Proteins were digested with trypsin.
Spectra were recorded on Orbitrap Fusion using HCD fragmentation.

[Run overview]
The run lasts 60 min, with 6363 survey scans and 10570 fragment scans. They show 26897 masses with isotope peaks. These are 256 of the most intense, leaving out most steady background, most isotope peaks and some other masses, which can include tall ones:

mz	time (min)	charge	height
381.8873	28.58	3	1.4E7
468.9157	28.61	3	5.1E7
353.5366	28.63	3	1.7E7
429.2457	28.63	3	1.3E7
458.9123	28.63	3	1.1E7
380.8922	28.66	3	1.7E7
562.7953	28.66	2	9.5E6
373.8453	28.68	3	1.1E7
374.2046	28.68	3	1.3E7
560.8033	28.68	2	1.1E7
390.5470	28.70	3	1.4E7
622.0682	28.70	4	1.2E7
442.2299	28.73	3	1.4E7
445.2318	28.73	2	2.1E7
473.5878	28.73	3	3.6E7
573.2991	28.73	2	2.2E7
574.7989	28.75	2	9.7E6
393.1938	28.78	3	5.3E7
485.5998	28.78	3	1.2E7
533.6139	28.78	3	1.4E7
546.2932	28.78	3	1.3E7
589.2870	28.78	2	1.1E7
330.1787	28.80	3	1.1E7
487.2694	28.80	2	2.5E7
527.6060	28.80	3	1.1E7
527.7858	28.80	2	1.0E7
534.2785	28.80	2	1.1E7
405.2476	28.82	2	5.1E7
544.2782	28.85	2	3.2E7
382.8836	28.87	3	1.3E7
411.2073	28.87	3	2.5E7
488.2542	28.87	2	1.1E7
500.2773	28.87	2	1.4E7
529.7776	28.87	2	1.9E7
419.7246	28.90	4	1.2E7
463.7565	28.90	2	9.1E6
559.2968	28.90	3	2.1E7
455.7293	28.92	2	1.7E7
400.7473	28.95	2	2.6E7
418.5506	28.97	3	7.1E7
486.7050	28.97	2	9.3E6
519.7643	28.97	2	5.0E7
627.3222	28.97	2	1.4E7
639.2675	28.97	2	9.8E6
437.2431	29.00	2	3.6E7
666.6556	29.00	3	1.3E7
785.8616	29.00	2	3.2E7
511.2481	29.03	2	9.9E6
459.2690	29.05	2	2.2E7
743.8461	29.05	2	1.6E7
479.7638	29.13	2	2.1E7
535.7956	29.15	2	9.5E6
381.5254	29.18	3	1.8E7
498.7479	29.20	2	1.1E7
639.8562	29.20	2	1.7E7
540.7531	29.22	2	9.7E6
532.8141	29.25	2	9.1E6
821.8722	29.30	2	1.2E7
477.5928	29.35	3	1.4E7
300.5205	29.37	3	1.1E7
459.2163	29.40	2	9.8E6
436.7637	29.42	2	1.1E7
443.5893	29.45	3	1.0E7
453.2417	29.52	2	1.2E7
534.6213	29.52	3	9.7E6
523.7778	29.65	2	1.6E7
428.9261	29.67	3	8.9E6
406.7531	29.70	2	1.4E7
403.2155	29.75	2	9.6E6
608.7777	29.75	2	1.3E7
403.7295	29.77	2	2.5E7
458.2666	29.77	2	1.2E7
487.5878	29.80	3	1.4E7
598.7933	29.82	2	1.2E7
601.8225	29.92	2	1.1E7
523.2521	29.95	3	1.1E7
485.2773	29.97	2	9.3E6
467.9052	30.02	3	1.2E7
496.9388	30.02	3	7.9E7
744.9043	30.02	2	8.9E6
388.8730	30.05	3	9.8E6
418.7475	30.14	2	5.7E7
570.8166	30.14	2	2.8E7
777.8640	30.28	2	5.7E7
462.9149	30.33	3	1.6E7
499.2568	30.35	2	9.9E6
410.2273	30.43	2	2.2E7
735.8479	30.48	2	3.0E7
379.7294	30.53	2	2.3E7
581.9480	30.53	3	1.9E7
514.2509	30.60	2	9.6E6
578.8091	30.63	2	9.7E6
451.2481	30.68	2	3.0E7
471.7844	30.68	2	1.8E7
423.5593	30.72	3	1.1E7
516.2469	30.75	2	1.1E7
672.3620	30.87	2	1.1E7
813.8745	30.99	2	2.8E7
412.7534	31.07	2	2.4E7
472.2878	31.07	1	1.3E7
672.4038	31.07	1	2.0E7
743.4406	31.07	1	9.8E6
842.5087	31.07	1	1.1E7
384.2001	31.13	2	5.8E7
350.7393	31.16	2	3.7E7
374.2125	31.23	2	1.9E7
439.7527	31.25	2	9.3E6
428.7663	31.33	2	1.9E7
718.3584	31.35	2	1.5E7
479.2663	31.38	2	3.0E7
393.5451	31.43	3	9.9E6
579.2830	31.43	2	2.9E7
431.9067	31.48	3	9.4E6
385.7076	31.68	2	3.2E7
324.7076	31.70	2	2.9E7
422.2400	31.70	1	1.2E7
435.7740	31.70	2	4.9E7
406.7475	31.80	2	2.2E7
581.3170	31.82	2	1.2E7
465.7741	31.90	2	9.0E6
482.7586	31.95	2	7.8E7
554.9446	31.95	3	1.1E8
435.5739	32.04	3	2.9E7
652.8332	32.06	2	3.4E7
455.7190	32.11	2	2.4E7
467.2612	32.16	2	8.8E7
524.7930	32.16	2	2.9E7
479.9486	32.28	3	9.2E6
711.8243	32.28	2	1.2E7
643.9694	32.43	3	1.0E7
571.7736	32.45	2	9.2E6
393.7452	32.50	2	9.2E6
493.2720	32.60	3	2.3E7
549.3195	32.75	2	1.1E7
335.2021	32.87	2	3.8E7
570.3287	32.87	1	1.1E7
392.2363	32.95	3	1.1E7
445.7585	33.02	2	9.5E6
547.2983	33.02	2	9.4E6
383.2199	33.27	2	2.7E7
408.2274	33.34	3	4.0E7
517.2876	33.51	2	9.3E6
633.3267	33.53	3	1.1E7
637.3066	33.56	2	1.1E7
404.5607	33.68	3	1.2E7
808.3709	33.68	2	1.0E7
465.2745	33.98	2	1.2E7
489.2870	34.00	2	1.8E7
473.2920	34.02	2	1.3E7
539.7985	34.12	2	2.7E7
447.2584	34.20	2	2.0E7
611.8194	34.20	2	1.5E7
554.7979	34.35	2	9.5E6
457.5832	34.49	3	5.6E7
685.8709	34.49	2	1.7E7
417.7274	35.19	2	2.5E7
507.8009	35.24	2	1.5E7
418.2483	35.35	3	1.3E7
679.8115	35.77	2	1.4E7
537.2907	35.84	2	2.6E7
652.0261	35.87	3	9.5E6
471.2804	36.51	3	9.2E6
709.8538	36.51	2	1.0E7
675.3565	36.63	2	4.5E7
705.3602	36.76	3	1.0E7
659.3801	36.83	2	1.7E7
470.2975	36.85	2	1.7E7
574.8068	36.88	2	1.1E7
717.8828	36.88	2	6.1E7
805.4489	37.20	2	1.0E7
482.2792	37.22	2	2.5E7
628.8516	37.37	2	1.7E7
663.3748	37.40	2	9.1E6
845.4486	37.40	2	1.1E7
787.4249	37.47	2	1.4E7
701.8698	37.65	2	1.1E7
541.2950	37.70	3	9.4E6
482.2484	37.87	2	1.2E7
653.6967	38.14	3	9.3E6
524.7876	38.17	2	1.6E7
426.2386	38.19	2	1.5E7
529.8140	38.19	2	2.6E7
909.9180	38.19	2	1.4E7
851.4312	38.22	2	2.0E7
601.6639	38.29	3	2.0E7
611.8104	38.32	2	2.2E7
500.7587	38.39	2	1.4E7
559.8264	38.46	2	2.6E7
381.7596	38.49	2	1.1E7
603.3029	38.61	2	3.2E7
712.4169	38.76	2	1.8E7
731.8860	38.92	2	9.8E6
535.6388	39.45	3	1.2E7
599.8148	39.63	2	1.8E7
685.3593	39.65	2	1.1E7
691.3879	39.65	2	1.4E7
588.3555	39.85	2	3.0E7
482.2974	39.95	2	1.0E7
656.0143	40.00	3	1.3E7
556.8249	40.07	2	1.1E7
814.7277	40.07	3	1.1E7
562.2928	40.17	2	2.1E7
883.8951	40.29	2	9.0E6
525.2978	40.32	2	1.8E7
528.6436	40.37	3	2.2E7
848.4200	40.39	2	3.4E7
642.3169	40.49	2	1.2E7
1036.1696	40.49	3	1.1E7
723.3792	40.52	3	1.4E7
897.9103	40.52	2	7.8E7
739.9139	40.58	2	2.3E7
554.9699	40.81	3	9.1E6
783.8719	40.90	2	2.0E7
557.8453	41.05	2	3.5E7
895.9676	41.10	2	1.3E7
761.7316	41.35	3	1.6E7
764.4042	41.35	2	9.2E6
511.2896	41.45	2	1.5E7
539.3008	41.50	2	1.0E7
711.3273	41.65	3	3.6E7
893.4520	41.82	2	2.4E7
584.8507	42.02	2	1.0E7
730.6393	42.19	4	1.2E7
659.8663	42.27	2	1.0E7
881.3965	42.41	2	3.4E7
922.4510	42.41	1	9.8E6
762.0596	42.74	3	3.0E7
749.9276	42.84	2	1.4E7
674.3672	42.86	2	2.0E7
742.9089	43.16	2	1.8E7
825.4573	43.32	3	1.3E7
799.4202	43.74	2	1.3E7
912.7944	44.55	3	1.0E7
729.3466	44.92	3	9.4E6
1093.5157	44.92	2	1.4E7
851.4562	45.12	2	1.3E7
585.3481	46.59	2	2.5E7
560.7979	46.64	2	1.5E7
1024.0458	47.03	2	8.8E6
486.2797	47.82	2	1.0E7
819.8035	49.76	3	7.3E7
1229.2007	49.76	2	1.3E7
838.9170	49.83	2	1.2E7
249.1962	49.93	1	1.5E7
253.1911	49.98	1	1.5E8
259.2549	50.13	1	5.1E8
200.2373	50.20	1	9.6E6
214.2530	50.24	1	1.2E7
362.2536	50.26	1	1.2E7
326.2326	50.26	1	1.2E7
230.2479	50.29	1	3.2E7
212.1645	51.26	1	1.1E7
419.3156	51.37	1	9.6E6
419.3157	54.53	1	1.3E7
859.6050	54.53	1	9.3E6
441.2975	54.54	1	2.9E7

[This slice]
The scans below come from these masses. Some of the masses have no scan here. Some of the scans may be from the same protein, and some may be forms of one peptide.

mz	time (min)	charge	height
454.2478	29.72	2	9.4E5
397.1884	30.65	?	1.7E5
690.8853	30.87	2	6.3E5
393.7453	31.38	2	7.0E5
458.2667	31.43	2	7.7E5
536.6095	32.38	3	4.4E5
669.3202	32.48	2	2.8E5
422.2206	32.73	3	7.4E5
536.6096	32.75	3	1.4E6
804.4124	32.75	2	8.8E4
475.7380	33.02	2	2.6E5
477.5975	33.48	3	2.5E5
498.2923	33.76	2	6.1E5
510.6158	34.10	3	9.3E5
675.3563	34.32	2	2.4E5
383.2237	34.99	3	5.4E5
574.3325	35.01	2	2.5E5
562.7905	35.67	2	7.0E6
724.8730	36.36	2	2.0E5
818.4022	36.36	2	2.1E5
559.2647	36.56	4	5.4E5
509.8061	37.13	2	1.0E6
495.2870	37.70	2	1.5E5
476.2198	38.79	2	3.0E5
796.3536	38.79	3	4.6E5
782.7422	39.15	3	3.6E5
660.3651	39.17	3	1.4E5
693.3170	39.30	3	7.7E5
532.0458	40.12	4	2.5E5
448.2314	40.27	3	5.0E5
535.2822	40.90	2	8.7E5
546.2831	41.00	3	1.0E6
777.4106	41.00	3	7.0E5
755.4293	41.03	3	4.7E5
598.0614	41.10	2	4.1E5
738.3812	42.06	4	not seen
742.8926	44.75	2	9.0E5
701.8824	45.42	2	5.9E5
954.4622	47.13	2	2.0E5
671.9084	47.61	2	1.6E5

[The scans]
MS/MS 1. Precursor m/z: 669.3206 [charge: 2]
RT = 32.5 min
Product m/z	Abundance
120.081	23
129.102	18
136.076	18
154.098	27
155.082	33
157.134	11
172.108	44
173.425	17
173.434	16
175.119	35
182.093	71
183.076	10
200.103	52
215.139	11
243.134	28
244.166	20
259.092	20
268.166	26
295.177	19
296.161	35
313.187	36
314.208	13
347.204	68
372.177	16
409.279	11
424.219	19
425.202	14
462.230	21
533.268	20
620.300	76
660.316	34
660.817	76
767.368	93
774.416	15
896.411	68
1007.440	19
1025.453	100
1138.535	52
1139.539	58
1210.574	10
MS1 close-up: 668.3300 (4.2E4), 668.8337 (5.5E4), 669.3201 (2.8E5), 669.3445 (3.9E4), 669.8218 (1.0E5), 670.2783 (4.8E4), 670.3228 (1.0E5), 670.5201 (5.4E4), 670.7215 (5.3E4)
Best hit: QAIEEFSADATR
Reliability: 0.99
Fragment annotation:
  120.081 imm(F)
  172.108 a2
  175.119 y1
  182.093 b2-H2O
  183.076 b2-NH3
  200.103 b2
  215.139 int. IE-CO
  243.134 int. IE
  259.092 int. EE
  295.177 b3-H2O
  296.161 b3-NH3
  313.187 b3
  347.204 y3
  372.177 int. IEE
  424.219 b4-H2O
  425.202 b4-NH3
  462.230 y4
  533.268 y5
  620.300 y6
  660.316 parent-H2O^2
  767.368 y7
  896.411 y8
  1007.440 y9-H2O
  1025.453 y9
  1138.535 y10
  1139.539 y10 iso1

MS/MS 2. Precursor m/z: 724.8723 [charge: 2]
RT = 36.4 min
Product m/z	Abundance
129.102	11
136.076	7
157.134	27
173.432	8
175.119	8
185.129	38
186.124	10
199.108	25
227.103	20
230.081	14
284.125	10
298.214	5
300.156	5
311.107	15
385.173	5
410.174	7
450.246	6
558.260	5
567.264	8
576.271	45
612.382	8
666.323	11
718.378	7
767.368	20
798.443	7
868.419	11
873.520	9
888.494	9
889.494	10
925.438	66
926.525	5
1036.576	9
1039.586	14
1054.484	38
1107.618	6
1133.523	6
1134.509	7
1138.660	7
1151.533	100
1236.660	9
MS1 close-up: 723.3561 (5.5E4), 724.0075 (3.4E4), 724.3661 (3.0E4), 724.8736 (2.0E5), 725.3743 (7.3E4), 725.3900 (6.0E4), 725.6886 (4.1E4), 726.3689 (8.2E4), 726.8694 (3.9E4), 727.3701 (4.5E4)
Best hit: ALLPEGTTSEFQR
Reliability: 0.99
Fragment annotation:
  157.134 a2
  175.119 y1
  185.129 b2
  199.108 int. PE-CO
  227.103 int. PE
  284.125 int. PEG
  298.214 b3
  385.173 int. PEGT
  450.246 y3
  567.264 y10-H2O^2
  576.271 y10^2
  666.323 y5
  767.368 y6
  868.419 y7
  925.438 y8
  1054.484 y9
  1133.523 y10-H2O
  1134.509 y10-NH3
  1151.533 y10

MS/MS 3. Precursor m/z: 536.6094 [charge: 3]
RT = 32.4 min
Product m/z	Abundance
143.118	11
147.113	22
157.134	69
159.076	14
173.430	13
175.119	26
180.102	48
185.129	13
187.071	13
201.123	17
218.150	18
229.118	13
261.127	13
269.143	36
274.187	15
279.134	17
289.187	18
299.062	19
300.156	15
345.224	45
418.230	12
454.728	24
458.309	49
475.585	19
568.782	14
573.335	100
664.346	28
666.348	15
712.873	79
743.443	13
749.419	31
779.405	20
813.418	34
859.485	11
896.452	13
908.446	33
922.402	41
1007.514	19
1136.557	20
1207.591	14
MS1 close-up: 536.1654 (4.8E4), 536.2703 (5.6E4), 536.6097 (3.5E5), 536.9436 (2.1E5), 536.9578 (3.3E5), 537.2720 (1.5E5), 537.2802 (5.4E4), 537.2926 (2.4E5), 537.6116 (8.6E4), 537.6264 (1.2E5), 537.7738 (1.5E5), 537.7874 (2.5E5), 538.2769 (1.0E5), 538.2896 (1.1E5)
Best hit: ELAHDANNGLDIAVR
Reliability: 0.99
Fragment annotation:
  175.119 y1
  274.187 y2
  300.156 int. DIA
  345.224 y3
  458.309 y4
  573.335 y5
  743.443 y7
  922.402 b9

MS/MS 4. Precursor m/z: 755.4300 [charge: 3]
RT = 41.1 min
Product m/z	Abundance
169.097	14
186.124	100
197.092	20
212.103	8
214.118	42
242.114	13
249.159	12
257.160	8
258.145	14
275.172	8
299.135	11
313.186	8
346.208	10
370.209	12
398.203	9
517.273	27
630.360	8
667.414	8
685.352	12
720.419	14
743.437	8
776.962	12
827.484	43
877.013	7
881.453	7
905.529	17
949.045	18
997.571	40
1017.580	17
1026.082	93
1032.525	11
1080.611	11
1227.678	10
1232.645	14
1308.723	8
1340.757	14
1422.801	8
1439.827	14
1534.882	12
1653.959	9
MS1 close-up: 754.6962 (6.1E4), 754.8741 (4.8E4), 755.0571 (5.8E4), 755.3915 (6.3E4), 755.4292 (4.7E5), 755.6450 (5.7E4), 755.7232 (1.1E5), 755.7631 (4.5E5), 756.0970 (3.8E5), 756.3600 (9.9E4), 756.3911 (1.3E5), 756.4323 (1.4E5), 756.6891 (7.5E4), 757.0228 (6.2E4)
Best hit: NVGPSGVTIVIVRNDLIGNAQK
Reliability: 0.99
Fragment annotation:
  186.124 a2
  197.092 b2-NH3
  214.118 b2
  242.114 int. GPS
  257.160 y2-H2O
  258.145 y2-NH3
  275.172 y2
  299.135 int. GPSG
  346.208 y3
  517.273 y5
  630.360 y6
  720.419 y13^2
  743.437 y7
  776.962 y14^2
  827.484 y15^2
  877.013 y16^2
  905.529 y17^2
  949.045 y18^2
  997.571 y19^2
  1026.082 y20^2
  1227.678 y11
  1340.757 y12
  1422.801 y13-NH3
  1439.827 y13
  1653.959 y15

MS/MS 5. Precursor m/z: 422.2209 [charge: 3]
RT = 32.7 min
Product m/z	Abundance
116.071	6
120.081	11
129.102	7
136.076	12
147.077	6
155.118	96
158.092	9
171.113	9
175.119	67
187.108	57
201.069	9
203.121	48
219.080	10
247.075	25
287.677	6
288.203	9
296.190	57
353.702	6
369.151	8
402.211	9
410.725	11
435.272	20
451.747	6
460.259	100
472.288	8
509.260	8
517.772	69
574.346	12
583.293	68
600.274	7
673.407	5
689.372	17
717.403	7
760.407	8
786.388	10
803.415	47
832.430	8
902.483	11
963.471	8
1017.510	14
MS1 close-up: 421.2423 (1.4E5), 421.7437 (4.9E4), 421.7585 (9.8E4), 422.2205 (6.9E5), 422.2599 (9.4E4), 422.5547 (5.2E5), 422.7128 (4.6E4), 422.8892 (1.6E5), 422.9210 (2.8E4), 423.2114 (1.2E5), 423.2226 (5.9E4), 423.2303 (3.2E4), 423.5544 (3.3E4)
Best hit: VMDVNDRFLR
Reliability: 0.99
Fragment annotation:
  120.081 imm(F)
  158.092 y1-NH3
  175.119 y1
  203.121 a2
  219.080 int. MD-CO
  247.075 int. MD
  287.677 y4-NH3^2
  288.203 y2
  296.190 y4^2
  353.702 y5^2
  402.211 y6-NH3^2
  410.725 y6^2
  435.272 y3
  451.747 y7-NH3^2
  460.259 y7^2
  509.260 y8-NH3^2
  517.772 y8^2
  574.346 y4-NH3
  583.293 y9^2
  689.372 y5-NH3
  803.415 y6-NH3
  902.483 y7-NH3
  1017.510 y8-NH3

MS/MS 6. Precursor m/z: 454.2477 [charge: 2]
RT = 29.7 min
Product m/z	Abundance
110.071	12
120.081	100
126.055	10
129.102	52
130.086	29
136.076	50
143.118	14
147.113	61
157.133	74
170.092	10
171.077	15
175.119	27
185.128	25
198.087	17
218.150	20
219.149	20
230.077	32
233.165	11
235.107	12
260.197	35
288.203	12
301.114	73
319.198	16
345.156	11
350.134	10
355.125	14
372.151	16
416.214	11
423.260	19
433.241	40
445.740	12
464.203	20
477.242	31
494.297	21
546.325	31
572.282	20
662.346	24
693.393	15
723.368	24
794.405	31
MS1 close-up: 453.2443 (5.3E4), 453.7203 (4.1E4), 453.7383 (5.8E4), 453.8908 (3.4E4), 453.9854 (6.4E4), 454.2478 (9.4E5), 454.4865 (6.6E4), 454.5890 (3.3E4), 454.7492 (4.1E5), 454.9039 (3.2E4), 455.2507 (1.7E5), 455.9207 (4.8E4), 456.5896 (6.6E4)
Best hit: LANDAYLK
Reliability: 0.99
Fragment annotation:
  129.102 y1-H2O
  130.086 y1-NH3
  136.076 imm(Y)
  147.113 y1
  157.133 a2
  185.128 b2
  260.197 y2
  301.114 int. AND
  350.134 int. DAY
  372.151 int. ANDA
  423.260 y3
  494.297 y4
  723.368 y6
  794.405 y7

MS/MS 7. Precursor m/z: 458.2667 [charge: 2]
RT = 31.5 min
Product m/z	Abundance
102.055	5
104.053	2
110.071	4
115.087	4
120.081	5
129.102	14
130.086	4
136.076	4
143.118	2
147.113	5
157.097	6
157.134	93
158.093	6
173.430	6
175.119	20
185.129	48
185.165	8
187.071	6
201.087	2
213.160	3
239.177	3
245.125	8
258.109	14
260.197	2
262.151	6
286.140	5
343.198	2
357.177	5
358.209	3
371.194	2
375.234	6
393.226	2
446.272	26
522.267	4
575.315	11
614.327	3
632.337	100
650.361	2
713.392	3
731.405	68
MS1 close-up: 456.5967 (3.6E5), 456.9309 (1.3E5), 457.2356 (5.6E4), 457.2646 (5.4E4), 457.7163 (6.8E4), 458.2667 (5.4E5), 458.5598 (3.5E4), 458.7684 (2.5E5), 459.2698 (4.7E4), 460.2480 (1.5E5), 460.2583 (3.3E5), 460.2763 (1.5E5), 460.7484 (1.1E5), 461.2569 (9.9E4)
Best hit: ALVGEALSR
Reliability: 0.99
Fragment annotation:
  102.055 imm(E)
  129.102 int. VG-CO
  157.097 int. VG
  157.134 a2
  158.093 y1-NH3
  175.119 y1
  185.129 b2
  185.165 int. LV-CO
  187.071 int. GE
  201.087 int. EA
  213.160 int. LV
  245.125 y2-NH3
  258.109 int. GEA
  262.151 y2
  286.140 int. VGE
  357.177 int. VGEA
  358.209 y3-NH3
  371.194 int. GEAL
  375.234 y3
  446.272 y4
  575.315 y5
  614.327 y6-H2O
  632.337 y6
  713.392 y7-H2O
  731.405 y7

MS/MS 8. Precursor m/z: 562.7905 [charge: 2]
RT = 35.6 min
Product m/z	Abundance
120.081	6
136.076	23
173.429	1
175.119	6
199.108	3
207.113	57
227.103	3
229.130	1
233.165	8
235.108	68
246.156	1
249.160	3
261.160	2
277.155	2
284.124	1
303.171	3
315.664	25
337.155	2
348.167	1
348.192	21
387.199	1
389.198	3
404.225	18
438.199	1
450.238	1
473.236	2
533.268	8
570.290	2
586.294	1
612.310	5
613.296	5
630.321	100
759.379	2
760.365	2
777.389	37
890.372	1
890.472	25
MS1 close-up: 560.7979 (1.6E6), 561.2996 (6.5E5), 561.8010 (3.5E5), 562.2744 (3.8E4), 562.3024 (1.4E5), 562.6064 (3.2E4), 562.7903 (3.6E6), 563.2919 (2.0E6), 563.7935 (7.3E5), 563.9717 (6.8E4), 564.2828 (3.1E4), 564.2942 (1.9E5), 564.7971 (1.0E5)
Best hit: AYLFPEGTAR
Reliability: 0.99
Fragment annotation:
  120.081 imm(F)
  136.076 imm(Y)
  175.119 y1
  199.108 int. PE-CO
  207.113 a2
  227.103 int. PE
  229.130 y2-NH3
  233.165 int. LF-CO
  235.108 b2
  246.156 y2
  249.160 int. YL-CO
  261.160 int. LF
  277.155 int. YL
  284.124 int. PEG
  315.664 y6^2
  348.192 b3
  387.199 y4-NH3
  389.198 y7^2
  404.225 y4
  533.268 y5
  612.310 y6-H2O
  613.296 y6-NH3
  630.321 y6
  759.379 y7-H2O
  760.365 b7-H2O
  777.389 y7
  890.472 y8

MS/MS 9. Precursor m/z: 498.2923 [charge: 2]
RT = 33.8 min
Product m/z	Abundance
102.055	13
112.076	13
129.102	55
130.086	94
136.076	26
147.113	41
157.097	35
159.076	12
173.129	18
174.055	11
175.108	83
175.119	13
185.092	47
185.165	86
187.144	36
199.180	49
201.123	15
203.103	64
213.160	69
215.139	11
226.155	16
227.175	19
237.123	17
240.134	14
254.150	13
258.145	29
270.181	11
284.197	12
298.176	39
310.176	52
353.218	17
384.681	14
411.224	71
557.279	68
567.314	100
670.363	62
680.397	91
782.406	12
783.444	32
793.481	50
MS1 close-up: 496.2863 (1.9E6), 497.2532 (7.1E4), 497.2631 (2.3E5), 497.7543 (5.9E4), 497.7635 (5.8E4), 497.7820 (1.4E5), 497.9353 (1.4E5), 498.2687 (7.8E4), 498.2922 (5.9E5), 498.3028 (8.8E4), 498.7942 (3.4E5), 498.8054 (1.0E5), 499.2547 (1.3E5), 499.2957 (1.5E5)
Best hit: TTIIGVTYK
Reliability: 0.99
Fragment annotation:
  129.102 y1-H2O
  130.086 y1-NH3
  136.076 imm(Y)
  147.113 y1
  157.097 int. GV
  173.129 int. VT-CO
  175.108 a2
  185.092 b2-H2O
  187.144 int. TI-CO
  199.180 int. II-CO
  201.123 int. VT
  203.103 b2
  215.139 int. TI
  227.175 int. II
  240.134 int. GVT-H2O
  258.145 int. GVT
  270.181 int. IGV
  284.197 int. IIG
  298.176 b3-H2O
  310.176 y2
  411.224 y3
  567.314 y5
  680.397 y6
  793.481 y7

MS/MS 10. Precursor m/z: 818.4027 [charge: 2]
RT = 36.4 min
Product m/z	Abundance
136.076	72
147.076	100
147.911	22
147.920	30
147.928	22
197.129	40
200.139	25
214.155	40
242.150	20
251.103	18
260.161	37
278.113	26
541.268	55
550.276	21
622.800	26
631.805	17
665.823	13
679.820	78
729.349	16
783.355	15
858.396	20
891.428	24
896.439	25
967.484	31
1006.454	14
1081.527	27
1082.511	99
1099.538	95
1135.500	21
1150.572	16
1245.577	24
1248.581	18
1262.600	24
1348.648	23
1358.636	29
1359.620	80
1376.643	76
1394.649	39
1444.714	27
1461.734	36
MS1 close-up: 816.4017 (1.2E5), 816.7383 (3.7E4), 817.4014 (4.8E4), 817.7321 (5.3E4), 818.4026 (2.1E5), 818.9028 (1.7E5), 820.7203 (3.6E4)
Best hit: QLEDGRTLADYNIQ
Reliability: 0.90
Protein: Ubiquitin-like domain-containing protein (BVRB_7g179910, A0A0J8B6U9)
Fragment annotation:
  136.076 imm(Y)
  147.076 y1
  214.155 a2
  242.150 b2
  260.161 y2
  278.113 int. YN
  541.268 b10-H2O^2
  550.276 b10^2
  622.800 b11-H2O^2
  631.805 b11^2
  679.820 b12-H2O^2
  896.439 b8-NH3
  967.484 b9-NH3
  1081.527 b10-H2O
  1082.511 b10-NH3
  1099.538 b10
  1245.577 b11-NH3
  1248.581 y11-NH3
  1262.600 b11
  1348.648 a12
  1358.636 b12-H2O
  1359.620 b12-NH3
  1376.643 b12
  1394.649 y12

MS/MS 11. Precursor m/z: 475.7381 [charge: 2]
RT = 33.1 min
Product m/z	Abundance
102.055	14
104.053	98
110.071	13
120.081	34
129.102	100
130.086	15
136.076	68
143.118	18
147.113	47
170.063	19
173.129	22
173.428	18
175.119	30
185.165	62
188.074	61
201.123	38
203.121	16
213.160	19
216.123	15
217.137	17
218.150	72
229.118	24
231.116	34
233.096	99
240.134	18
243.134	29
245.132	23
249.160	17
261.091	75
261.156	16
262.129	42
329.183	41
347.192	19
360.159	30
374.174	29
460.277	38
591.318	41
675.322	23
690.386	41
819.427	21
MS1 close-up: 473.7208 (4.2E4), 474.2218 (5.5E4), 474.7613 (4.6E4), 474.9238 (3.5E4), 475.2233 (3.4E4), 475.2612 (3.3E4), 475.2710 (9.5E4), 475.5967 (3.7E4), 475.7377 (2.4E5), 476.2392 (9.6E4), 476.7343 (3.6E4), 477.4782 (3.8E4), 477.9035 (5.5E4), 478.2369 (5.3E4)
Best hit: MEVMLEAK
Reliability: 0.99
Fragment annotation:
  102.055 imm(E)
  104.053 imm(M)
  129.102 y1-H2O
  130.086 y1-NH3
  147.113 y1
  201.123 y2-NH3
  203.121 int. VM-CO
  217.137 int. ML-CO
  218.150 y2
  229.118 int. EV
  231.116 int. VM
  233.096 a2
  243.134 int. LE
  245.132 int. ML
  261.091 b2
  329.183 y3-H2O
  347.192 y3
  360.159 b3
  374.174 int. MLE
  460.277 y4
  591.318 y5
  690.386 y6
  819.427 y7

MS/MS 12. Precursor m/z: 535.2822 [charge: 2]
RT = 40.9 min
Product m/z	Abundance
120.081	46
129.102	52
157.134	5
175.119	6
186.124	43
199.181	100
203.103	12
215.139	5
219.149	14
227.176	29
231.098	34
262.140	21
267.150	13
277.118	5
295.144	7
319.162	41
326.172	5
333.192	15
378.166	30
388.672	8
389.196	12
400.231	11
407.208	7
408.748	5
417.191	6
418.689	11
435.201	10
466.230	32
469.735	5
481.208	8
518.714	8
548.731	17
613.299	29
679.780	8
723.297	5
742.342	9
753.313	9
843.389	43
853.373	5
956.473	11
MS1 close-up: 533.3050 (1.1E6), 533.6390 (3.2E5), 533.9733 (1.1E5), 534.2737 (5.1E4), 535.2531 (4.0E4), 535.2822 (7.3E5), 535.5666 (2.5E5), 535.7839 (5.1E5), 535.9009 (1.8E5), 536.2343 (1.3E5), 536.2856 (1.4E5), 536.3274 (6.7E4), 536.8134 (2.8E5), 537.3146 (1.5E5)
Best hit: ILTEFFGKD
Reliability: 0.99
Fragment annotation:
  120.081 imm(F)
  186.124 int. GK
  199.181 a2
  203.103 int. TE-CO
  215.139 int. LT
  227.176 b2
  231.098 int. TE
  262.140 y2
  267.150 int. FF-CO
  277.118 int. EF
  295.144 int. FF
  319.162 y3
  333.192 int. FGK
  378.166 int. TEF
  466.230 y4
  469.735 y8-H2O^2
  481.208 int. EFFG
  613.299 y5
  742.342 y6
  843.389 y7
  956.473 y8

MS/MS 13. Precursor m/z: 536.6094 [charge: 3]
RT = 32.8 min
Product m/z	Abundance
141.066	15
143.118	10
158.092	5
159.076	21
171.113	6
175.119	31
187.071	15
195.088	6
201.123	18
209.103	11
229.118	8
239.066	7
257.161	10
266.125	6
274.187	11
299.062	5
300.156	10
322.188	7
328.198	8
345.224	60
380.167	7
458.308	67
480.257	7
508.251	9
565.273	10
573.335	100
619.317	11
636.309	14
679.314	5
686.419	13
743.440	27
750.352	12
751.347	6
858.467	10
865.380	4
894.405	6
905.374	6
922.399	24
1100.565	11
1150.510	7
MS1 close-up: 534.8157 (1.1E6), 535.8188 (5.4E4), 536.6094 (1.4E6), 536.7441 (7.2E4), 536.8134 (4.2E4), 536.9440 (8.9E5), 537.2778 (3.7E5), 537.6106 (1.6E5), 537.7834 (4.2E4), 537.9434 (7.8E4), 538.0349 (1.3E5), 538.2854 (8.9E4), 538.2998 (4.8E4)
The same precursor as scan 3 and at about the same time. Shared peaks include scan 3's b9, y1, y2, y3, y4, y5 and y7.
Best hit: ELAHDANNGLDIAVR
Reliability: 0.99
Fragment annotation:
  143.118 int. GL-CO
  158.092 y1-NH3
  159.076 int. DA-CO
  171.113 int. GL
  175.119 y1
  187.071 int. DA
  201.123 int. LD-CO
  209.103 int. AH
  229.118 int. LD
  257.161 y2-NH3
  274.187 y2
  300.156 int. DIA
  322.188 int. LAH
  328.198 y3-NH3
  345.224 y3
  458.308 y4
  573.335 y5
  686.419 y6
  743.440 y7
  865.380 b8
  894.405 a9
  905.374 b9-NH3
  922.399 b9
  1150.510 b11

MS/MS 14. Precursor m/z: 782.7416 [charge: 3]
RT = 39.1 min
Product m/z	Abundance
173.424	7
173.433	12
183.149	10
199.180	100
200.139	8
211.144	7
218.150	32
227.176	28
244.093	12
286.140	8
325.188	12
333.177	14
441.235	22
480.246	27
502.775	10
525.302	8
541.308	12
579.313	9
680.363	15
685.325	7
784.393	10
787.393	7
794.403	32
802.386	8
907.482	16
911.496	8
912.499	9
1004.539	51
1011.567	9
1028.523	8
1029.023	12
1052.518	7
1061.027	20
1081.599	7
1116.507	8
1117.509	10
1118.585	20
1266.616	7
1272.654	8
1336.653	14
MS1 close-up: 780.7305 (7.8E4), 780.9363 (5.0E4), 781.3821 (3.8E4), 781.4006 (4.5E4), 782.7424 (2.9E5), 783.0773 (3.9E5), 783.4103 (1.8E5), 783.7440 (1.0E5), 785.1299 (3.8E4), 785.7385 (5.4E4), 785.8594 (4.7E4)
Best hit: LIGDAAKNQVAM(ox)NPINTVFDAK
Reliability: 0.99
Fragment annotation:
  183.149 int. PI-CO
  199.180 a2
  200.139 y2-H2O
  211.144 int. PI
  218.150 y2
  227.176 b2
  244.093 int. GDA
  286.140 int. IGD
  325.188 int. NPI
  333.177 y3
  480.246 y4
  502.775 y9^2
  525.302 int. PINTV
  579.313 y5
  680.363 y6
  794.403 y7
  907.482 y8
  911.496 b9
  912.499 b9 iso1
  1004.539 y9
  1081.599 b11
  1118.585 y10
  1272.654 y12-CH4SO
  1336.653 y12

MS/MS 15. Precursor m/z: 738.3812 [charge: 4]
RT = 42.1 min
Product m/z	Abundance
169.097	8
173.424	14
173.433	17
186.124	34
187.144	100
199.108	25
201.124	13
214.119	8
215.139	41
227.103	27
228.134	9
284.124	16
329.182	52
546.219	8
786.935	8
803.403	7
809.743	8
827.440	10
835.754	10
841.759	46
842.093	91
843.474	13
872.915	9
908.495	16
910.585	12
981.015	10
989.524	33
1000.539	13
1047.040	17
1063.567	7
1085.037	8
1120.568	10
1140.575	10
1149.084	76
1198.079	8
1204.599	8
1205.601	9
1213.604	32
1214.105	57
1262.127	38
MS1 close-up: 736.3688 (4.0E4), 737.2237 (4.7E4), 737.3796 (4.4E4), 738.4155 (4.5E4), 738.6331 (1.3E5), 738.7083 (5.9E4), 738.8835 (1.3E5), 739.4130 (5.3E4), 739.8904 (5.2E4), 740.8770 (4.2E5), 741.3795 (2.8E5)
Best hit: TINVPEGFDYELYNRNDINRILGPK
Reliability: 0.90
Fragment annotation:
  186.124 int. NV-CO
  187.144 a2
  199.108 int. PE-CO
  214.119 int. NV
  215.139 b2
  227.103 int. PE
  228.134 int. IN
  284.124 int. PEG
  329.182 b3
  546.219 int. PEGFD
  786.935 y13^2
  841.759 y21^3
  842.093 y21^3 iso1
  843.474 y14^2
  910.585 y8
  981.015 y16-NH3^2
  989.524 y16^2
  1047.040 y17^2
  1120.568 y18^2
  1140.575 y19-NH3^2
  1149.084 y19^2
  1204.599 y20-H2O^2
  1213.604 y20^2
  1214.105 y20^2 iso1
  1262.127 y21^2

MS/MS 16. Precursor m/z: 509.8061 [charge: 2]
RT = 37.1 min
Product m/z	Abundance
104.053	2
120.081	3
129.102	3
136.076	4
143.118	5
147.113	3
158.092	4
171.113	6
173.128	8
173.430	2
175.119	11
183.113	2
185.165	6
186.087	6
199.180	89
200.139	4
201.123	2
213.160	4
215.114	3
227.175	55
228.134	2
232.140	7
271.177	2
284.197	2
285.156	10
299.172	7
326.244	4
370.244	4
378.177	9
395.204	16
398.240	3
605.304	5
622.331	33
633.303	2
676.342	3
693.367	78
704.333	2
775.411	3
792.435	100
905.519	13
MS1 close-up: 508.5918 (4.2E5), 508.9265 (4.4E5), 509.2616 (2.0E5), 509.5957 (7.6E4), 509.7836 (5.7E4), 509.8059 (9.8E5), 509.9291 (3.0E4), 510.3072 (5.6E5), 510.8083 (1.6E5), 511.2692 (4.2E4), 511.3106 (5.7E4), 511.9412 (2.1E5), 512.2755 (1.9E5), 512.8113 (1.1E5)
Best hit: LLVANIYGR
Reliability: 0.50
Alternative assignments: LIVANIYGR, probability 0.50
Leucine and isoleucine cannot be told apart here.
Fragment annotation, assuming the first:
  136.076 imm(Y)
  143.118 int. VA-CO
  158.092 y1-NH3
  171.113 int. VA
  175.119 y1
  185.165 int. LV-CO
  186.087 int. AN
  199.180 a2
  200.139 int. NI-CO
  213.160 int. LV
  215.114 y2-NH3
  227.175 b2
  228.134 int. NI
  232.140 y2
  284.197 int. LVA
  285.156 int. VAN
  299.172 int. ANI
  326.244 b3
  378.177 y3-NH3
  395.204 y3
  398.240 int. LVAN
  605.304 y5-NH3
  622.331 y5
  676.342 y6-NH3
  693.367 y6
  775.411 y7-NH3
  792.435 y7
  905.519 y8

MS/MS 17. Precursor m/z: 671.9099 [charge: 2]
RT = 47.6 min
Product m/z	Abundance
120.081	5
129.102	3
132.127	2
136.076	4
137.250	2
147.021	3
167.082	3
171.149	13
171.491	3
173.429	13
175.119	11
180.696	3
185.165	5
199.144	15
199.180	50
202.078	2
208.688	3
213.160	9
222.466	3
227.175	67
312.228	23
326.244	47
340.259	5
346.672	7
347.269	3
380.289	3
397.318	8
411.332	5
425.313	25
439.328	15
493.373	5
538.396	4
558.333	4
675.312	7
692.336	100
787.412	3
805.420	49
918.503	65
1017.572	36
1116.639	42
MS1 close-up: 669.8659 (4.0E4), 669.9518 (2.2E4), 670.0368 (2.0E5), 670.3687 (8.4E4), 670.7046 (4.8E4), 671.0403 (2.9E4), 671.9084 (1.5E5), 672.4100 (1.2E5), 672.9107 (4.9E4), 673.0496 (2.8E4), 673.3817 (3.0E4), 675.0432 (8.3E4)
Best hit: LIVVLIPSFGER
Reliability: 0.99
Fragment annotation:
  120.081 imm(F)
  171.149 int. VV-CO
  175.119 y1
  185.165 int. IV-CO
  199.144 int. VV
  199.180 a2
  213.160 int. IV
  227.175 b2
  312.228 int. IVV
  326.244 b3
  346.672 y6^2
  397.318 a4
  425.313 b4
  538.396 b5
  675.312 y6-NH3
  692.336 y6
  787.412 y7-H2O
  805.420 y7
  918.503 y8
  1017.572 y9
  1116.639 y10

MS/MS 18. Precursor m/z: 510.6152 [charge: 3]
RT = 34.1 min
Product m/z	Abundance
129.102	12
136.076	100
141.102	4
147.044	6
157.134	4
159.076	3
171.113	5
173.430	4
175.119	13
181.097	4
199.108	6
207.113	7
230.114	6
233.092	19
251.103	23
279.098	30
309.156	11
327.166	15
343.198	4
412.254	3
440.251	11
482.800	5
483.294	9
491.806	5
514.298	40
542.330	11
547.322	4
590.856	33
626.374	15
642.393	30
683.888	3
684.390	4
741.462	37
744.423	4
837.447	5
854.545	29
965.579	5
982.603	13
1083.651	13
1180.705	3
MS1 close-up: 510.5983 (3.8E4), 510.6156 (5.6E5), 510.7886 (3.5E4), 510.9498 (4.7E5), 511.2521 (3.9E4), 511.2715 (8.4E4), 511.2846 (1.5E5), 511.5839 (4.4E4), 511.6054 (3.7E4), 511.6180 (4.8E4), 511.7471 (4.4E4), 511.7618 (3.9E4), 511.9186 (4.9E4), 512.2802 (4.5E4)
Best hit: YDAPTQLVKPLER
Reliability: 0.99
Fragment annotation:
  136.076 imm(Y)
  171.113 int. PT-CO
  175.119 y1
  181.097 int. PT-H2O
  199.108 int. PT
  230.114 int. TQ
  251.103 a2
  279.098 b2
  309.156 int. PTQ-H2O
  327.166 int. PTQ
  343.198 int. TQL
  440.251 int. PTQL
  482.800 y8-H2O^2
  483.294 y8-NH3^2
  491.806 y8^2
  514.298 y4
  542.330 y9^2
  590.856 y10^2
  626.374 y11^2
  642.393 y5
  683.888 y12^2
  684.390 y12^2 iso1
  741.462 y6
  854.545 y7
  965.579 y8-NH3
  982.603 y8
  1083.651 y9
  1180.705 y10

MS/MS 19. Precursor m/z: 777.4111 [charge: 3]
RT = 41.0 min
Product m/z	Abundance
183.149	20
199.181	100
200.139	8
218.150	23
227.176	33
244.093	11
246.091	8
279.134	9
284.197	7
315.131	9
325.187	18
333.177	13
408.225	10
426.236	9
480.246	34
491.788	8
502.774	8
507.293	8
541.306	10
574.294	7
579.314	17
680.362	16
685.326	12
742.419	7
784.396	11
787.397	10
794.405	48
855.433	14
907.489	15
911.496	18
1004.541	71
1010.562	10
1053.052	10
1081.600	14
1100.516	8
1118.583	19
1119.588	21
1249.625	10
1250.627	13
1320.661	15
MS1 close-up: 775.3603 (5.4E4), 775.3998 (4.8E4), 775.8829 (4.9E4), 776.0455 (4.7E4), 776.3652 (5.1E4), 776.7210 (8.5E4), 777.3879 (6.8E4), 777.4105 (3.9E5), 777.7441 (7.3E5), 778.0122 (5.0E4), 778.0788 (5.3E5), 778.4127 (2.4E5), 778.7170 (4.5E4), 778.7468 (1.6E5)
Relative to scan 14, this peptide measures about 15.99 Da lighter. Recurring here: that scan's y4, y5, y6, y7, y8, y9, y9^2 and y10. Moved by the same mass: scan 14's y12 to 1320.661.
Best hit: LIGDAAKNQVAMNPINTVFDAK
Reliability: 0.99
Fragment annotation:
  199.181 a2
  200.139 y2-H2O
  218.150 y2
  227.176 b2
  244.093 int. GDA
  246.091 int. MN
  284.197 b3
  315.131 int. GDAA
  325.187 int. NPI
  333.177 y3
  426.236 int. PINT
  480.246 y4
  502.774 y9^2
  579.314 y5
  680.362 y6
  794.405 y7
  907.489 y8
  911.496 b9
  1004.541 y9
  1010.562 b10
  1081.600 b11
  1118.583 y10
  1119.588 y10 iso1
  1249.625 y11
  1250.627 y11 iso1
  1320.661 y12

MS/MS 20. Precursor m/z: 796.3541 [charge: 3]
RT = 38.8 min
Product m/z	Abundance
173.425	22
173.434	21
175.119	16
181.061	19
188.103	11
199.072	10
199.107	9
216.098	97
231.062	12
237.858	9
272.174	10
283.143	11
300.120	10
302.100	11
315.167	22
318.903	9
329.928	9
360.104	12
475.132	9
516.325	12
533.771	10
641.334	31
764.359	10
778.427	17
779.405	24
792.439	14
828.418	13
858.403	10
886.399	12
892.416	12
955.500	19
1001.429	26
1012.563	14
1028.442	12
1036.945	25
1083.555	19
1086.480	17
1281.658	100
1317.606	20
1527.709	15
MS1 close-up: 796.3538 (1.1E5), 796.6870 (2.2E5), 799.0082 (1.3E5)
Best hit: SQVADDEDMDPTQYFENRVK
Reliability: 0.99
Fragment annotation:
  188.103 a2
  199.072 b2-NH3
  199.107 int. PT
  216.098 b2
  231.062 int. DD
  302.100 int. ADD
  315.167 b3
  360.104 int. DDE
  475.132 int. DDED
  516.325 y4
  533.771 y8-NH3^2
  641.334 y10^2
  764.359 y12^2
  792.439 y6
  886.399 y14^2
  955.500 y7
  1001.429 y16^2
  1028.442 y17-NH3^2
  1036.945 y17^2
  1083.555 y8
  1086.480 y18^2
  1281.658 y10
  1527.709 y12

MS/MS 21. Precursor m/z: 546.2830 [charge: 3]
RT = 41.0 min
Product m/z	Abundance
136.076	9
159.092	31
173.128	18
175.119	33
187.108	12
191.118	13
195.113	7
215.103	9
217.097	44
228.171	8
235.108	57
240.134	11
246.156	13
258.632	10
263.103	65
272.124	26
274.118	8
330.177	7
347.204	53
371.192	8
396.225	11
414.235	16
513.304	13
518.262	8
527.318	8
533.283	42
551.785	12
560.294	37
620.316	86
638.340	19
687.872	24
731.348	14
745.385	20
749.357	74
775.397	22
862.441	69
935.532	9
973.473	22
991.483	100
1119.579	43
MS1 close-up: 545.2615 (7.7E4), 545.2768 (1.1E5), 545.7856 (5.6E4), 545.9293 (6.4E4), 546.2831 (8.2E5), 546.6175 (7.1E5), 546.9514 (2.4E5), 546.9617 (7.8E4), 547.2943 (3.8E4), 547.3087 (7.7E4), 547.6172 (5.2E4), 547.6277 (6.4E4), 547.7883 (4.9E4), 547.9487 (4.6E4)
Best hit: FDVGVKEIESWTAR
Reliability: 0.99
Fragment annotation:
  159.092 imm(W)
  175.119 y1
  187.108 int. DV-CO
  215.103 int. DV
  228.171 int. VK
  235.108 a2
  246.156 y2
  258.632 y4-NH3^2
  263.103 b2
  272.124 int. DVG
  274.118 int. SW
  330.177 y3-NH3
  347.204 y3
  371.192 int. DVGV
  414.235 int. GVKE
  518.262 b5
  533.283 y4
  551.785 y9-NH3^2
  560.294 y9^2
  620.316 y5
  638.340 y11^2
  687.872 y12^2
  731.348 y6-H2O
  745.385 y13^2
  749.357 y6
  775.397 b7
  862.441 y7
  973.473 y8-H2O
  991.483 y8
  1119.579 y9

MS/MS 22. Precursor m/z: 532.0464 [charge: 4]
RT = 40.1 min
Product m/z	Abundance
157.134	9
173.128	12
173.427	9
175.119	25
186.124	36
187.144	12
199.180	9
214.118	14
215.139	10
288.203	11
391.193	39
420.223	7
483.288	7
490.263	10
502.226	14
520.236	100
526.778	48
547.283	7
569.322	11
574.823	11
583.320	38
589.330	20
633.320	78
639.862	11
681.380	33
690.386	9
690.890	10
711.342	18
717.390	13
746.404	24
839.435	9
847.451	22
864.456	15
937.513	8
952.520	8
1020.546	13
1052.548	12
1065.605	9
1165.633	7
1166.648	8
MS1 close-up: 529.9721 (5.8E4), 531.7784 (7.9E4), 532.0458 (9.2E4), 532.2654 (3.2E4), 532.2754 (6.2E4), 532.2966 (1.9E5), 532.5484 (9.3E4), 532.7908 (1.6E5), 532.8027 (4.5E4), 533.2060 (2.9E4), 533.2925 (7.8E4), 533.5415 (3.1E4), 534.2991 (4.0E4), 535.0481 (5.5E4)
Best hit: NVKGPVREGDILTLLESER
Reliability: 0.99
Fragment annotation:
  175.119 y1
  186.124 a2
  187.144 int. LT-CO
  214.118 b2
  215.139 int. LT
  391.193 y3
  502.226 y4-H2O
  520.236 y4
  526.778 b10^2
  583.320 b11^2
  633.320 y5
  639.862 b12^2
  681.380 b13-H2O^2
  690.386 b13^2
  690.890 b13^2 iso1
  746.404 y6
  847.451 y7
  937.513 b9
  1052.548 b10
  1165.633 b11

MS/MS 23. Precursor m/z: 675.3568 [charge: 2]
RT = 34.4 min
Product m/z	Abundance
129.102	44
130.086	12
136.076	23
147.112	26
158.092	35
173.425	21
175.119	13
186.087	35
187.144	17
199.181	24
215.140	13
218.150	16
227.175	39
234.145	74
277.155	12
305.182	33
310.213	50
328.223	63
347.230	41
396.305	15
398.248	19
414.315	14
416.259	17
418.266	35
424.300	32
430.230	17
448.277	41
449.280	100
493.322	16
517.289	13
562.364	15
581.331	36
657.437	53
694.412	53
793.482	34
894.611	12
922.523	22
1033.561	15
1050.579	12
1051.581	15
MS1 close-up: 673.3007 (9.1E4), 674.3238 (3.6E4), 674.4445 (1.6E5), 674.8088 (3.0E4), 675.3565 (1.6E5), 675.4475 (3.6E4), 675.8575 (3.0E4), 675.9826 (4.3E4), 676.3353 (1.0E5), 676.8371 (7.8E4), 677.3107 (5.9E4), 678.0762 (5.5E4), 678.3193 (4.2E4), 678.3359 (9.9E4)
Best hit: NANQEVLYLSAK
Reliability: 0.99
Fragment annotation:
  129.102 y1-H2O
  130.086 y1-NH3
  136.076 imm(Y)
  147.112 y1
  158.092 a2
  186.087 b2
  218.150 y2
  305.182 y3
  418.266 y4
  581.331 y5
  694.412 y6
  793.482 y7
  922.523 y8
  1033.561 y9-NH3
  1050.579 y9
  1051.581 y9 iso1

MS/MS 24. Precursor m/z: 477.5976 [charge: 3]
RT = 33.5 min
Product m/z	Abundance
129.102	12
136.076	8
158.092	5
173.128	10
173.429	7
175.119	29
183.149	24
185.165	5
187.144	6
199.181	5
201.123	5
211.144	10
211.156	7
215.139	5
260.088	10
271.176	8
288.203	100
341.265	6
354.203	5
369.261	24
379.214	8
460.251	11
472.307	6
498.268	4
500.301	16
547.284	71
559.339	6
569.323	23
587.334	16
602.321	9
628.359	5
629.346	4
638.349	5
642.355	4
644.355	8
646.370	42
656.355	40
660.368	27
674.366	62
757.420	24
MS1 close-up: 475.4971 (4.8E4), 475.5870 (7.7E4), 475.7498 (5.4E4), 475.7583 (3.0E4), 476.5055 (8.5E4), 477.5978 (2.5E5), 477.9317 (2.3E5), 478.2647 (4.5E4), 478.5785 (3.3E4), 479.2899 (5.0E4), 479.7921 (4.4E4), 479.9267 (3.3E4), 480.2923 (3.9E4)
Best hit: RVIM(ox)SAPLSGDLR
Reliability: 0.95
Fragment annotation:
  158.092 y1-NH3
  173.128 int. LS-CO
  175.119 y1
  183.149 int. PL-CO
  201.123 int. LS
  211.144 int. PL
  260.088 int. SGD
  271.176 y2-NH3
  288.203 y2
  341.265 a3
  369.261 b3
  379.214 y7^2
  460.251 y4
  547.284 y5
  642.355 y6-H2O
  646.370 a6
  656.355 b6-H2O
  660.368 y6
  674.366 b6
  757.420 y7

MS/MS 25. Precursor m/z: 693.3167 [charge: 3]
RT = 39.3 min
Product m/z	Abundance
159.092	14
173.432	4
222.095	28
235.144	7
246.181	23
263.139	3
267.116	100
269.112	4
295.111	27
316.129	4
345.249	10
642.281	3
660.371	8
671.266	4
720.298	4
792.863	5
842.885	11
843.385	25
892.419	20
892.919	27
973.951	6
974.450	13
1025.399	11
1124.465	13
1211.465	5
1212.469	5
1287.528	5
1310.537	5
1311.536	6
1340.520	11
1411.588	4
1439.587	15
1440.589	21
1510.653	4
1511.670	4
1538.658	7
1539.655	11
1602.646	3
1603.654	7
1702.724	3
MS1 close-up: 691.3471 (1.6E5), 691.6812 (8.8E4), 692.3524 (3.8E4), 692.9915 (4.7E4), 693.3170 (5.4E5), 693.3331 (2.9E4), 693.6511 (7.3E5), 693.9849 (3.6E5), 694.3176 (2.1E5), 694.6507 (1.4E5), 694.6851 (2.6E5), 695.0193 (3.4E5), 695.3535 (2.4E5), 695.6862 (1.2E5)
Best hit: MYVTMDRYENDWEVVK
Reliability: 0.90
Fragment annotation:
  159.092 imm(W)
  235.144 int. YV-CO
  246.181 y2
  263.139 int. YV
  267.116 a2
  295.111 b2
  316.129 int. WE
  345.249 y3
  660.371 y5
  842.885 y13^2
  892.419 y14^2
  892.919 y14^2 iso1
  973.951 y15^2
  974.450 y15^2 iso1

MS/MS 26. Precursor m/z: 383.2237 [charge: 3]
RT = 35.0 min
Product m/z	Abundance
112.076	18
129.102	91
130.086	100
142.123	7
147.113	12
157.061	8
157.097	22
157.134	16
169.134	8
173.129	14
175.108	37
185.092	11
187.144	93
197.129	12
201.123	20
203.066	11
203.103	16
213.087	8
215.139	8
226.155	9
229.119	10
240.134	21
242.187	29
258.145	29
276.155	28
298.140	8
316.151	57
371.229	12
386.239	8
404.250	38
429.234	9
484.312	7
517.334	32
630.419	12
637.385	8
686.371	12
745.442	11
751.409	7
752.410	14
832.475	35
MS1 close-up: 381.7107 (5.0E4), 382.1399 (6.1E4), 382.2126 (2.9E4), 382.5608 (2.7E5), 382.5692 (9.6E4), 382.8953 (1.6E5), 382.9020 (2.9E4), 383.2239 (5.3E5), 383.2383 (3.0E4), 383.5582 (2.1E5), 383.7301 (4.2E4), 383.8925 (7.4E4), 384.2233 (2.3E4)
Best hit: TTISDILKEK
Reliability: 0.99
Fragment annotation:
  129.102 y1-H2O
  130.086 y1-NH3
  147.113 y1
  173.129 int. IS-CO
  175.108 a2
  185.092 b2-H2O
  187.144 int. TI-CO
  197.129 int. TI-H2O
  201.123 int. IS
  203.066 int. SD
  203.103 b2
  215.139 int. TI
  229.119 int. DI
  242.187 int. LK
  258.145 y2-H2O
  276.155 y2
  298.140 int. ISD-H2O
  316.151 int. ISD
  371.229 int. LKE
  386.239 y3-H2O
  404.250 y3
  429.234 int. ISDI
  484.312 int. ILKE
  517.334 y4
  630.419 y5
  745.442 y6
  832.475 y7

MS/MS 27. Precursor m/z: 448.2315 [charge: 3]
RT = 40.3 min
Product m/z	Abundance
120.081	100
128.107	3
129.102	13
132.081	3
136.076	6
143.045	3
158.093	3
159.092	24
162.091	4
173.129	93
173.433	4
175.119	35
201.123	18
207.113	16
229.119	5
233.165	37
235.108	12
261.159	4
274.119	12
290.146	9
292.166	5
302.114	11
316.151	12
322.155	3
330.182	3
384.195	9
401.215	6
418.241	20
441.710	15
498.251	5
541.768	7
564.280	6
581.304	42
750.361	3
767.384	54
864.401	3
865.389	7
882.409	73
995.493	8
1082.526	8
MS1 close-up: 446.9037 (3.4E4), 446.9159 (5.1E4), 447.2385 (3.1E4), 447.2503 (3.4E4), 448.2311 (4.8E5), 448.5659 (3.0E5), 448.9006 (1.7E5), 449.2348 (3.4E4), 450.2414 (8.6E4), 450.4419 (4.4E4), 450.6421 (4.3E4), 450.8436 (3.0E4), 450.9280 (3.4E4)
Best hit: LFSIDWYKN(deam)R
Reliability: 0.99
Fragment annotation:
  120.081 imm(F)
  136.076 imm(Y)
  158.093 y1-NH3
  159.092 imm(W)
  173.129 int. SI-CO
  175.119 y1
  201.123 int. SI
  207.113 int. FS-CO
  229.119 int. ID
  233.165 a2
  235.108 int. FS
  261.159 b2
  274.119 int. DW-CO
  290.146 y2
  292.166 int. YK
  302.114 int. DW
  316.151 int. SID
  330.182 b3-H2O
  384.195 y5^2
  401.215 y3-NH3
  418.241 y3
  441.710 y6^2
  498.251 y7^2
  541.768 y8^2
  564.280 y4-NH3
  581.304 y4
  750.361 y5-NH3
  767.384 y5
  864.401 y6-H2O
  865.389 y6-NH3
  882.409 y6
  995.493 y7
  1082.526 y8

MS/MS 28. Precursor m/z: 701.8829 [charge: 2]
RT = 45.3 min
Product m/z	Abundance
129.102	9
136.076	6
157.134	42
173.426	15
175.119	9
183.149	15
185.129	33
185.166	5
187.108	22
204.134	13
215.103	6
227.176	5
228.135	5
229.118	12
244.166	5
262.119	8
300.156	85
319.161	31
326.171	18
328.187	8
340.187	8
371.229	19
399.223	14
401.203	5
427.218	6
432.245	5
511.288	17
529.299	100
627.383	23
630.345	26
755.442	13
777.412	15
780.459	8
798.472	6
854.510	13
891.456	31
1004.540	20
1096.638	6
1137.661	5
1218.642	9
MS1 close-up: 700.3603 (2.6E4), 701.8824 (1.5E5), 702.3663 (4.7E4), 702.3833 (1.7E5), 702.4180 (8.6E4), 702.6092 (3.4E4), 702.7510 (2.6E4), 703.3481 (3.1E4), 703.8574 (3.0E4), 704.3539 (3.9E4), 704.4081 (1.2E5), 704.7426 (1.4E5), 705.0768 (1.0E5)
Best hit: ALDVLNFTPLN(deam)GK
Reliability: 0.99
Fragment annotation:
  129.102 y1-H2O
  157.134 a2
  185.129 b2
  187.108 y2-NH3
  204.134 y2
  215.103 int. DV
  228.135 int. LN
  229.118 int. LD
  262.119 int. NF
  300.156 b3
  319.161 y3
  326.171 int. PLN(deam)
  328.187 int. LDV
  371.229 a4
  399.223 b4
  427.218 int. TPLN(deam)
  432.245 y4
  529.299 y5
  630.345 y6
  777.412 y7
  891.456 y8
  1004.540 y9
  1218.642 y11

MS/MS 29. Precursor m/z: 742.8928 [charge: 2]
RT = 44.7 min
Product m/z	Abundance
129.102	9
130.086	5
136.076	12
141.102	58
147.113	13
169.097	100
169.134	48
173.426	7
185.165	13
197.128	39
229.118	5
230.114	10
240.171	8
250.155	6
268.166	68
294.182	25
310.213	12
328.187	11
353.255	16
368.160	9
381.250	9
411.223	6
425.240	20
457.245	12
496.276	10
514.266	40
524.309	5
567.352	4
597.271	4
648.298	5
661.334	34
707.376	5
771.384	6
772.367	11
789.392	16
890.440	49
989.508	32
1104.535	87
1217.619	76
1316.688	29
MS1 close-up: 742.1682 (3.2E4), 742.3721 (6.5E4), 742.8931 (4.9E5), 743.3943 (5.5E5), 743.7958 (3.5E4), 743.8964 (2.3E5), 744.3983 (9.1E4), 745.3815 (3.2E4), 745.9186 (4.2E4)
Best hit: APVIDVTQFGYFK
Reliability: 0.99
Fragment annotation:
  129.102 y1-H2O
  130.086 y1-NH3
  136.076 imm(Y)
  141.102 a2
  147.113 y1
  169.097 b2
  169.134 int. PV-CO
  197.128 int. PV
  229.118 int. ID
  230.114 int. TQ
  240.171 a3
  250.155 b3-H2O
  268.166 b3
  294.182 y2
  310.213 int. PVI
  328.187 int. VID
  353.255 a4
  368.160 int. FGY
  381.250 b4
  425.240 int. PVID
  457.245 y3
  496.276 b5
  514.266 y4
  524.309 int. PVIDV
  661.334 y5
  707.376 y12^2
  772.367 y6-NH3
  789.392 y6
  890.440 y7
  989.508 y8
  1104.535 y9
  1217.619 y10
  1316.688 y11

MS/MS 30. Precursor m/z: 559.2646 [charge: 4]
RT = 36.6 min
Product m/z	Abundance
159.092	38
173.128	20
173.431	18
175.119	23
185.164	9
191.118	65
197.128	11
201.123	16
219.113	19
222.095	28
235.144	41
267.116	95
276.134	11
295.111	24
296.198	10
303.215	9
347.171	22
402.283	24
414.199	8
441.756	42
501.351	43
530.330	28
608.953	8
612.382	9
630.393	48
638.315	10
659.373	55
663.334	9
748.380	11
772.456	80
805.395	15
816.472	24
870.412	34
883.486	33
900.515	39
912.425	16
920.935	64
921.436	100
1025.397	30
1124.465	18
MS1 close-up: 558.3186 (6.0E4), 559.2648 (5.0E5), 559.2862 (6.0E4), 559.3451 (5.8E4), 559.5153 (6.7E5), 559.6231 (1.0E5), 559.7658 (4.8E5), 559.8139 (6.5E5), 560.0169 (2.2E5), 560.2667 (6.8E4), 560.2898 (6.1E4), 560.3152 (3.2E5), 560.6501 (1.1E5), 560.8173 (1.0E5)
Compared with scan 25, the neutral mass is about 156.10 Da heavier. The peaks in common include that scan's b2. Shifted by that mass, divided by the ion's charge: that scan's y2 to 402.283 (y3 here), y3 to 501.351 (y4 here), y5 to 816.472 (y6 here), y13^2 to 920.935 (y14^2 here).
Best hit: MYVTMDRYENDWEVVKR
Reliability: 0.99
Fragment annotation:
  159.092 imm(W)
  175.119 y1
  267.116 a2
  295.111 b2
  303.215 y2
  402.283 y3
  501.351 y4
  612.382 y5-H2O
  630.393 y5
  816.472 y6
  870.412 y13^2
  912.425 y14-NH3^2
  920.935 y14^2
  921.436 y14^2 iso1

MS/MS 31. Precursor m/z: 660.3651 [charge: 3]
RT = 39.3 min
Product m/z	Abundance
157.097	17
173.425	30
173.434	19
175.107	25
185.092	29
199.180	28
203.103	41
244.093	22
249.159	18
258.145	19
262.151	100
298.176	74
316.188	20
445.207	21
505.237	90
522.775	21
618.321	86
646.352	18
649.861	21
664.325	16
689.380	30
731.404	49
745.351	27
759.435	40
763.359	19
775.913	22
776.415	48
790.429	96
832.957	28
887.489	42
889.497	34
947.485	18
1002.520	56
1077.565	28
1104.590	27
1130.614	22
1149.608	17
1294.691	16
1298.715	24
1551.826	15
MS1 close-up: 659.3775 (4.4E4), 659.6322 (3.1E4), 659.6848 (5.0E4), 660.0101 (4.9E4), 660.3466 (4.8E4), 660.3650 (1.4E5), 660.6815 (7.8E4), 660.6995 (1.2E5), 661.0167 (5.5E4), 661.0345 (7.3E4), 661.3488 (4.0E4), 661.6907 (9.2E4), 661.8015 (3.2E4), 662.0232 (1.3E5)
Best hit: TTIIGVTYKDGVILGADSR
Reliability: 0.99
Fragment annotation:
  157.097 int. GV
  175.107 a2
  185.092 b2-H2O
  203.103 b2
  244.093 int. GAD
  258.145 int. GVT
  262.151 y2
  298.176 b3-H2O
  316.188 b3
  505.237 y5
  618.321 y6
  731.404 y7
  775.913 y15^2
  887.489 y9
  1002.520 y10
  1130.614 y11
  1149.608 b11

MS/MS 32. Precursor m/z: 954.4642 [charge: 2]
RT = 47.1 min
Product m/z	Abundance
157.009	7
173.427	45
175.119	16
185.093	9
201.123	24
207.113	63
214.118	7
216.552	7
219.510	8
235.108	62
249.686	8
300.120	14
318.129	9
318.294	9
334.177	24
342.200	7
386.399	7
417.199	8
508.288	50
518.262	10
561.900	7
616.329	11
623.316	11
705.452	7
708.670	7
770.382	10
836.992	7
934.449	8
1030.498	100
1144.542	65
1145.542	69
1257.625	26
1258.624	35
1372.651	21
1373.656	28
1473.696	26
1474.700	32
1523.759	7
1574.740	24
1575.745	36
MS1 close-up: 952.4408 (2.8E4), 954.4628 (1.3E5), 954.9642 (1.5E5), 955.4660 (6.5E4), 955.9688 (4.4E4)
Best hit: SFVTTDINPYFDSFVR
Reliability: 0.99
Fragment annotation:
  175.119 y1
  201.123 int. VT
  207.113 a2
  235.108 b2
  300.120 int. TTD-H2O
  318.129 int. TTD
  334.177 b3
  417.199 int. VTTD
  508.288 y4
  518.262 b5-H2O
  623.316 y5
  770.382 y6
  1030.498 y8
  1144.542 y9
  1145.542 y9 iso1
  1257.625 y10
  1258.624 y10 iso1
  1372.651 y11
  1373.656 y11 iso1
  1473.696 y12
  1474.700 y12 iso1
  1574.740 y13
  1575.745 y13 iso1

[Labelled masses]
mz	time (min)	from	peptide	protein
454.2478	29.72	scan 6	LANDAYLK	-
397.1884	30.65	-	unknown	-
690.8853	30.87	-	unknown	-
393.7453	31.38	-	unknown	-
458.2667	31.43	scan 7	ALVGEALSR	-
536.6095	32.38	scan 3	ELAHDANNGLDIAVR	-
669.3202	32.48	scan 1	QAIEEFSADATR	-
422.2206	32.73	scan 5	VMDVNDRFLR	-
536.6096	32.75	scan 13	ELAHDANNGLDIAVR	-
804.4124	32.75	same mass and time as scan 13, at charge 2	ELAHDANNGLDIAVR	-
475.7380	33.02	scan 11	MEVMLEAK	-
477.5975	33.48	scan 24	RVIM(ox)SAPLSGDLR	-
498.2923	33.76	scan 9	TTIIGVTYK	-
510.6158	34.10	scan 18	YDAPTQLVKPLER	-
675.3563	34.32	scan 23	NANQEVLYLSAK	-
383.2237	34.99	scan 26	TTISDILKEK	-
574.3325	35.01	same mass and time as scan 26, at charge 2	TTISDILKEK	-
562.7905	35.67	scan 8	AYLFPEGTAR	-
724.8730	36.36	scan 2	ALLPEGTTSEFQR	-
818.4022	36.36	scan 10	QLEDGRTLADYNIQ	Ubiquitin-like domain-containing protein (A0A0J8B6U9)
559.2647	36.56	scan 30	MYVTMDRYENDWEVVKR	-
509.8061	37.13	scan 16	LLVANIYGR (I or L uncertain)	-
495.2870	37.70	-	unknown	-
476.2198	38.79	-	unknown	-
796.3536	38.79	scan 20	SQVADDEDMDPTQYFENRVK	-
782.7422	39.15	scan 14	LIGDAAKNQVAM(ox)NPINTVFDAK	-
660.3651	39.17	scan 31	TTIIGVTYKDGVILGADSR	-
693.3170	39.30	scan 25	MYVTMDRYENDWEVVK	-
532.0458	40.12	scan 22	NVKGPVREGDILTLLESER	-
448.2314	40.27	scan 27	LFSIDWYKN(deam)R	-
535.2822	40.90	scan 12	ILTEFFGKD	-
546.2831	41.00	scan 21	FDVGVKEIESWTAR	-
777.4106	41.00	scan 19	LIGDAAKNQVAMNPINTVFDAK	-
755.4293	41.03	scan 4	NVGPSGVTIVIVRNDLIGNAQK	-
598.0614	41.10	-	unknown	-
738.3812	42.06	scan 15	TINVPEGFDYELYNRNDINRILGPK	-
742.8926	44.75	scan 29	APVIDVTQFGYFK	-
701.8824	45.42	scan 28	ALDVLNFTPLN(deam)GK	-
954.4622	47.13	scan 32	SFVTTDINPYFDSFVR	-
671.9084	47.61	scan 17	LIVVLIPSFGER	-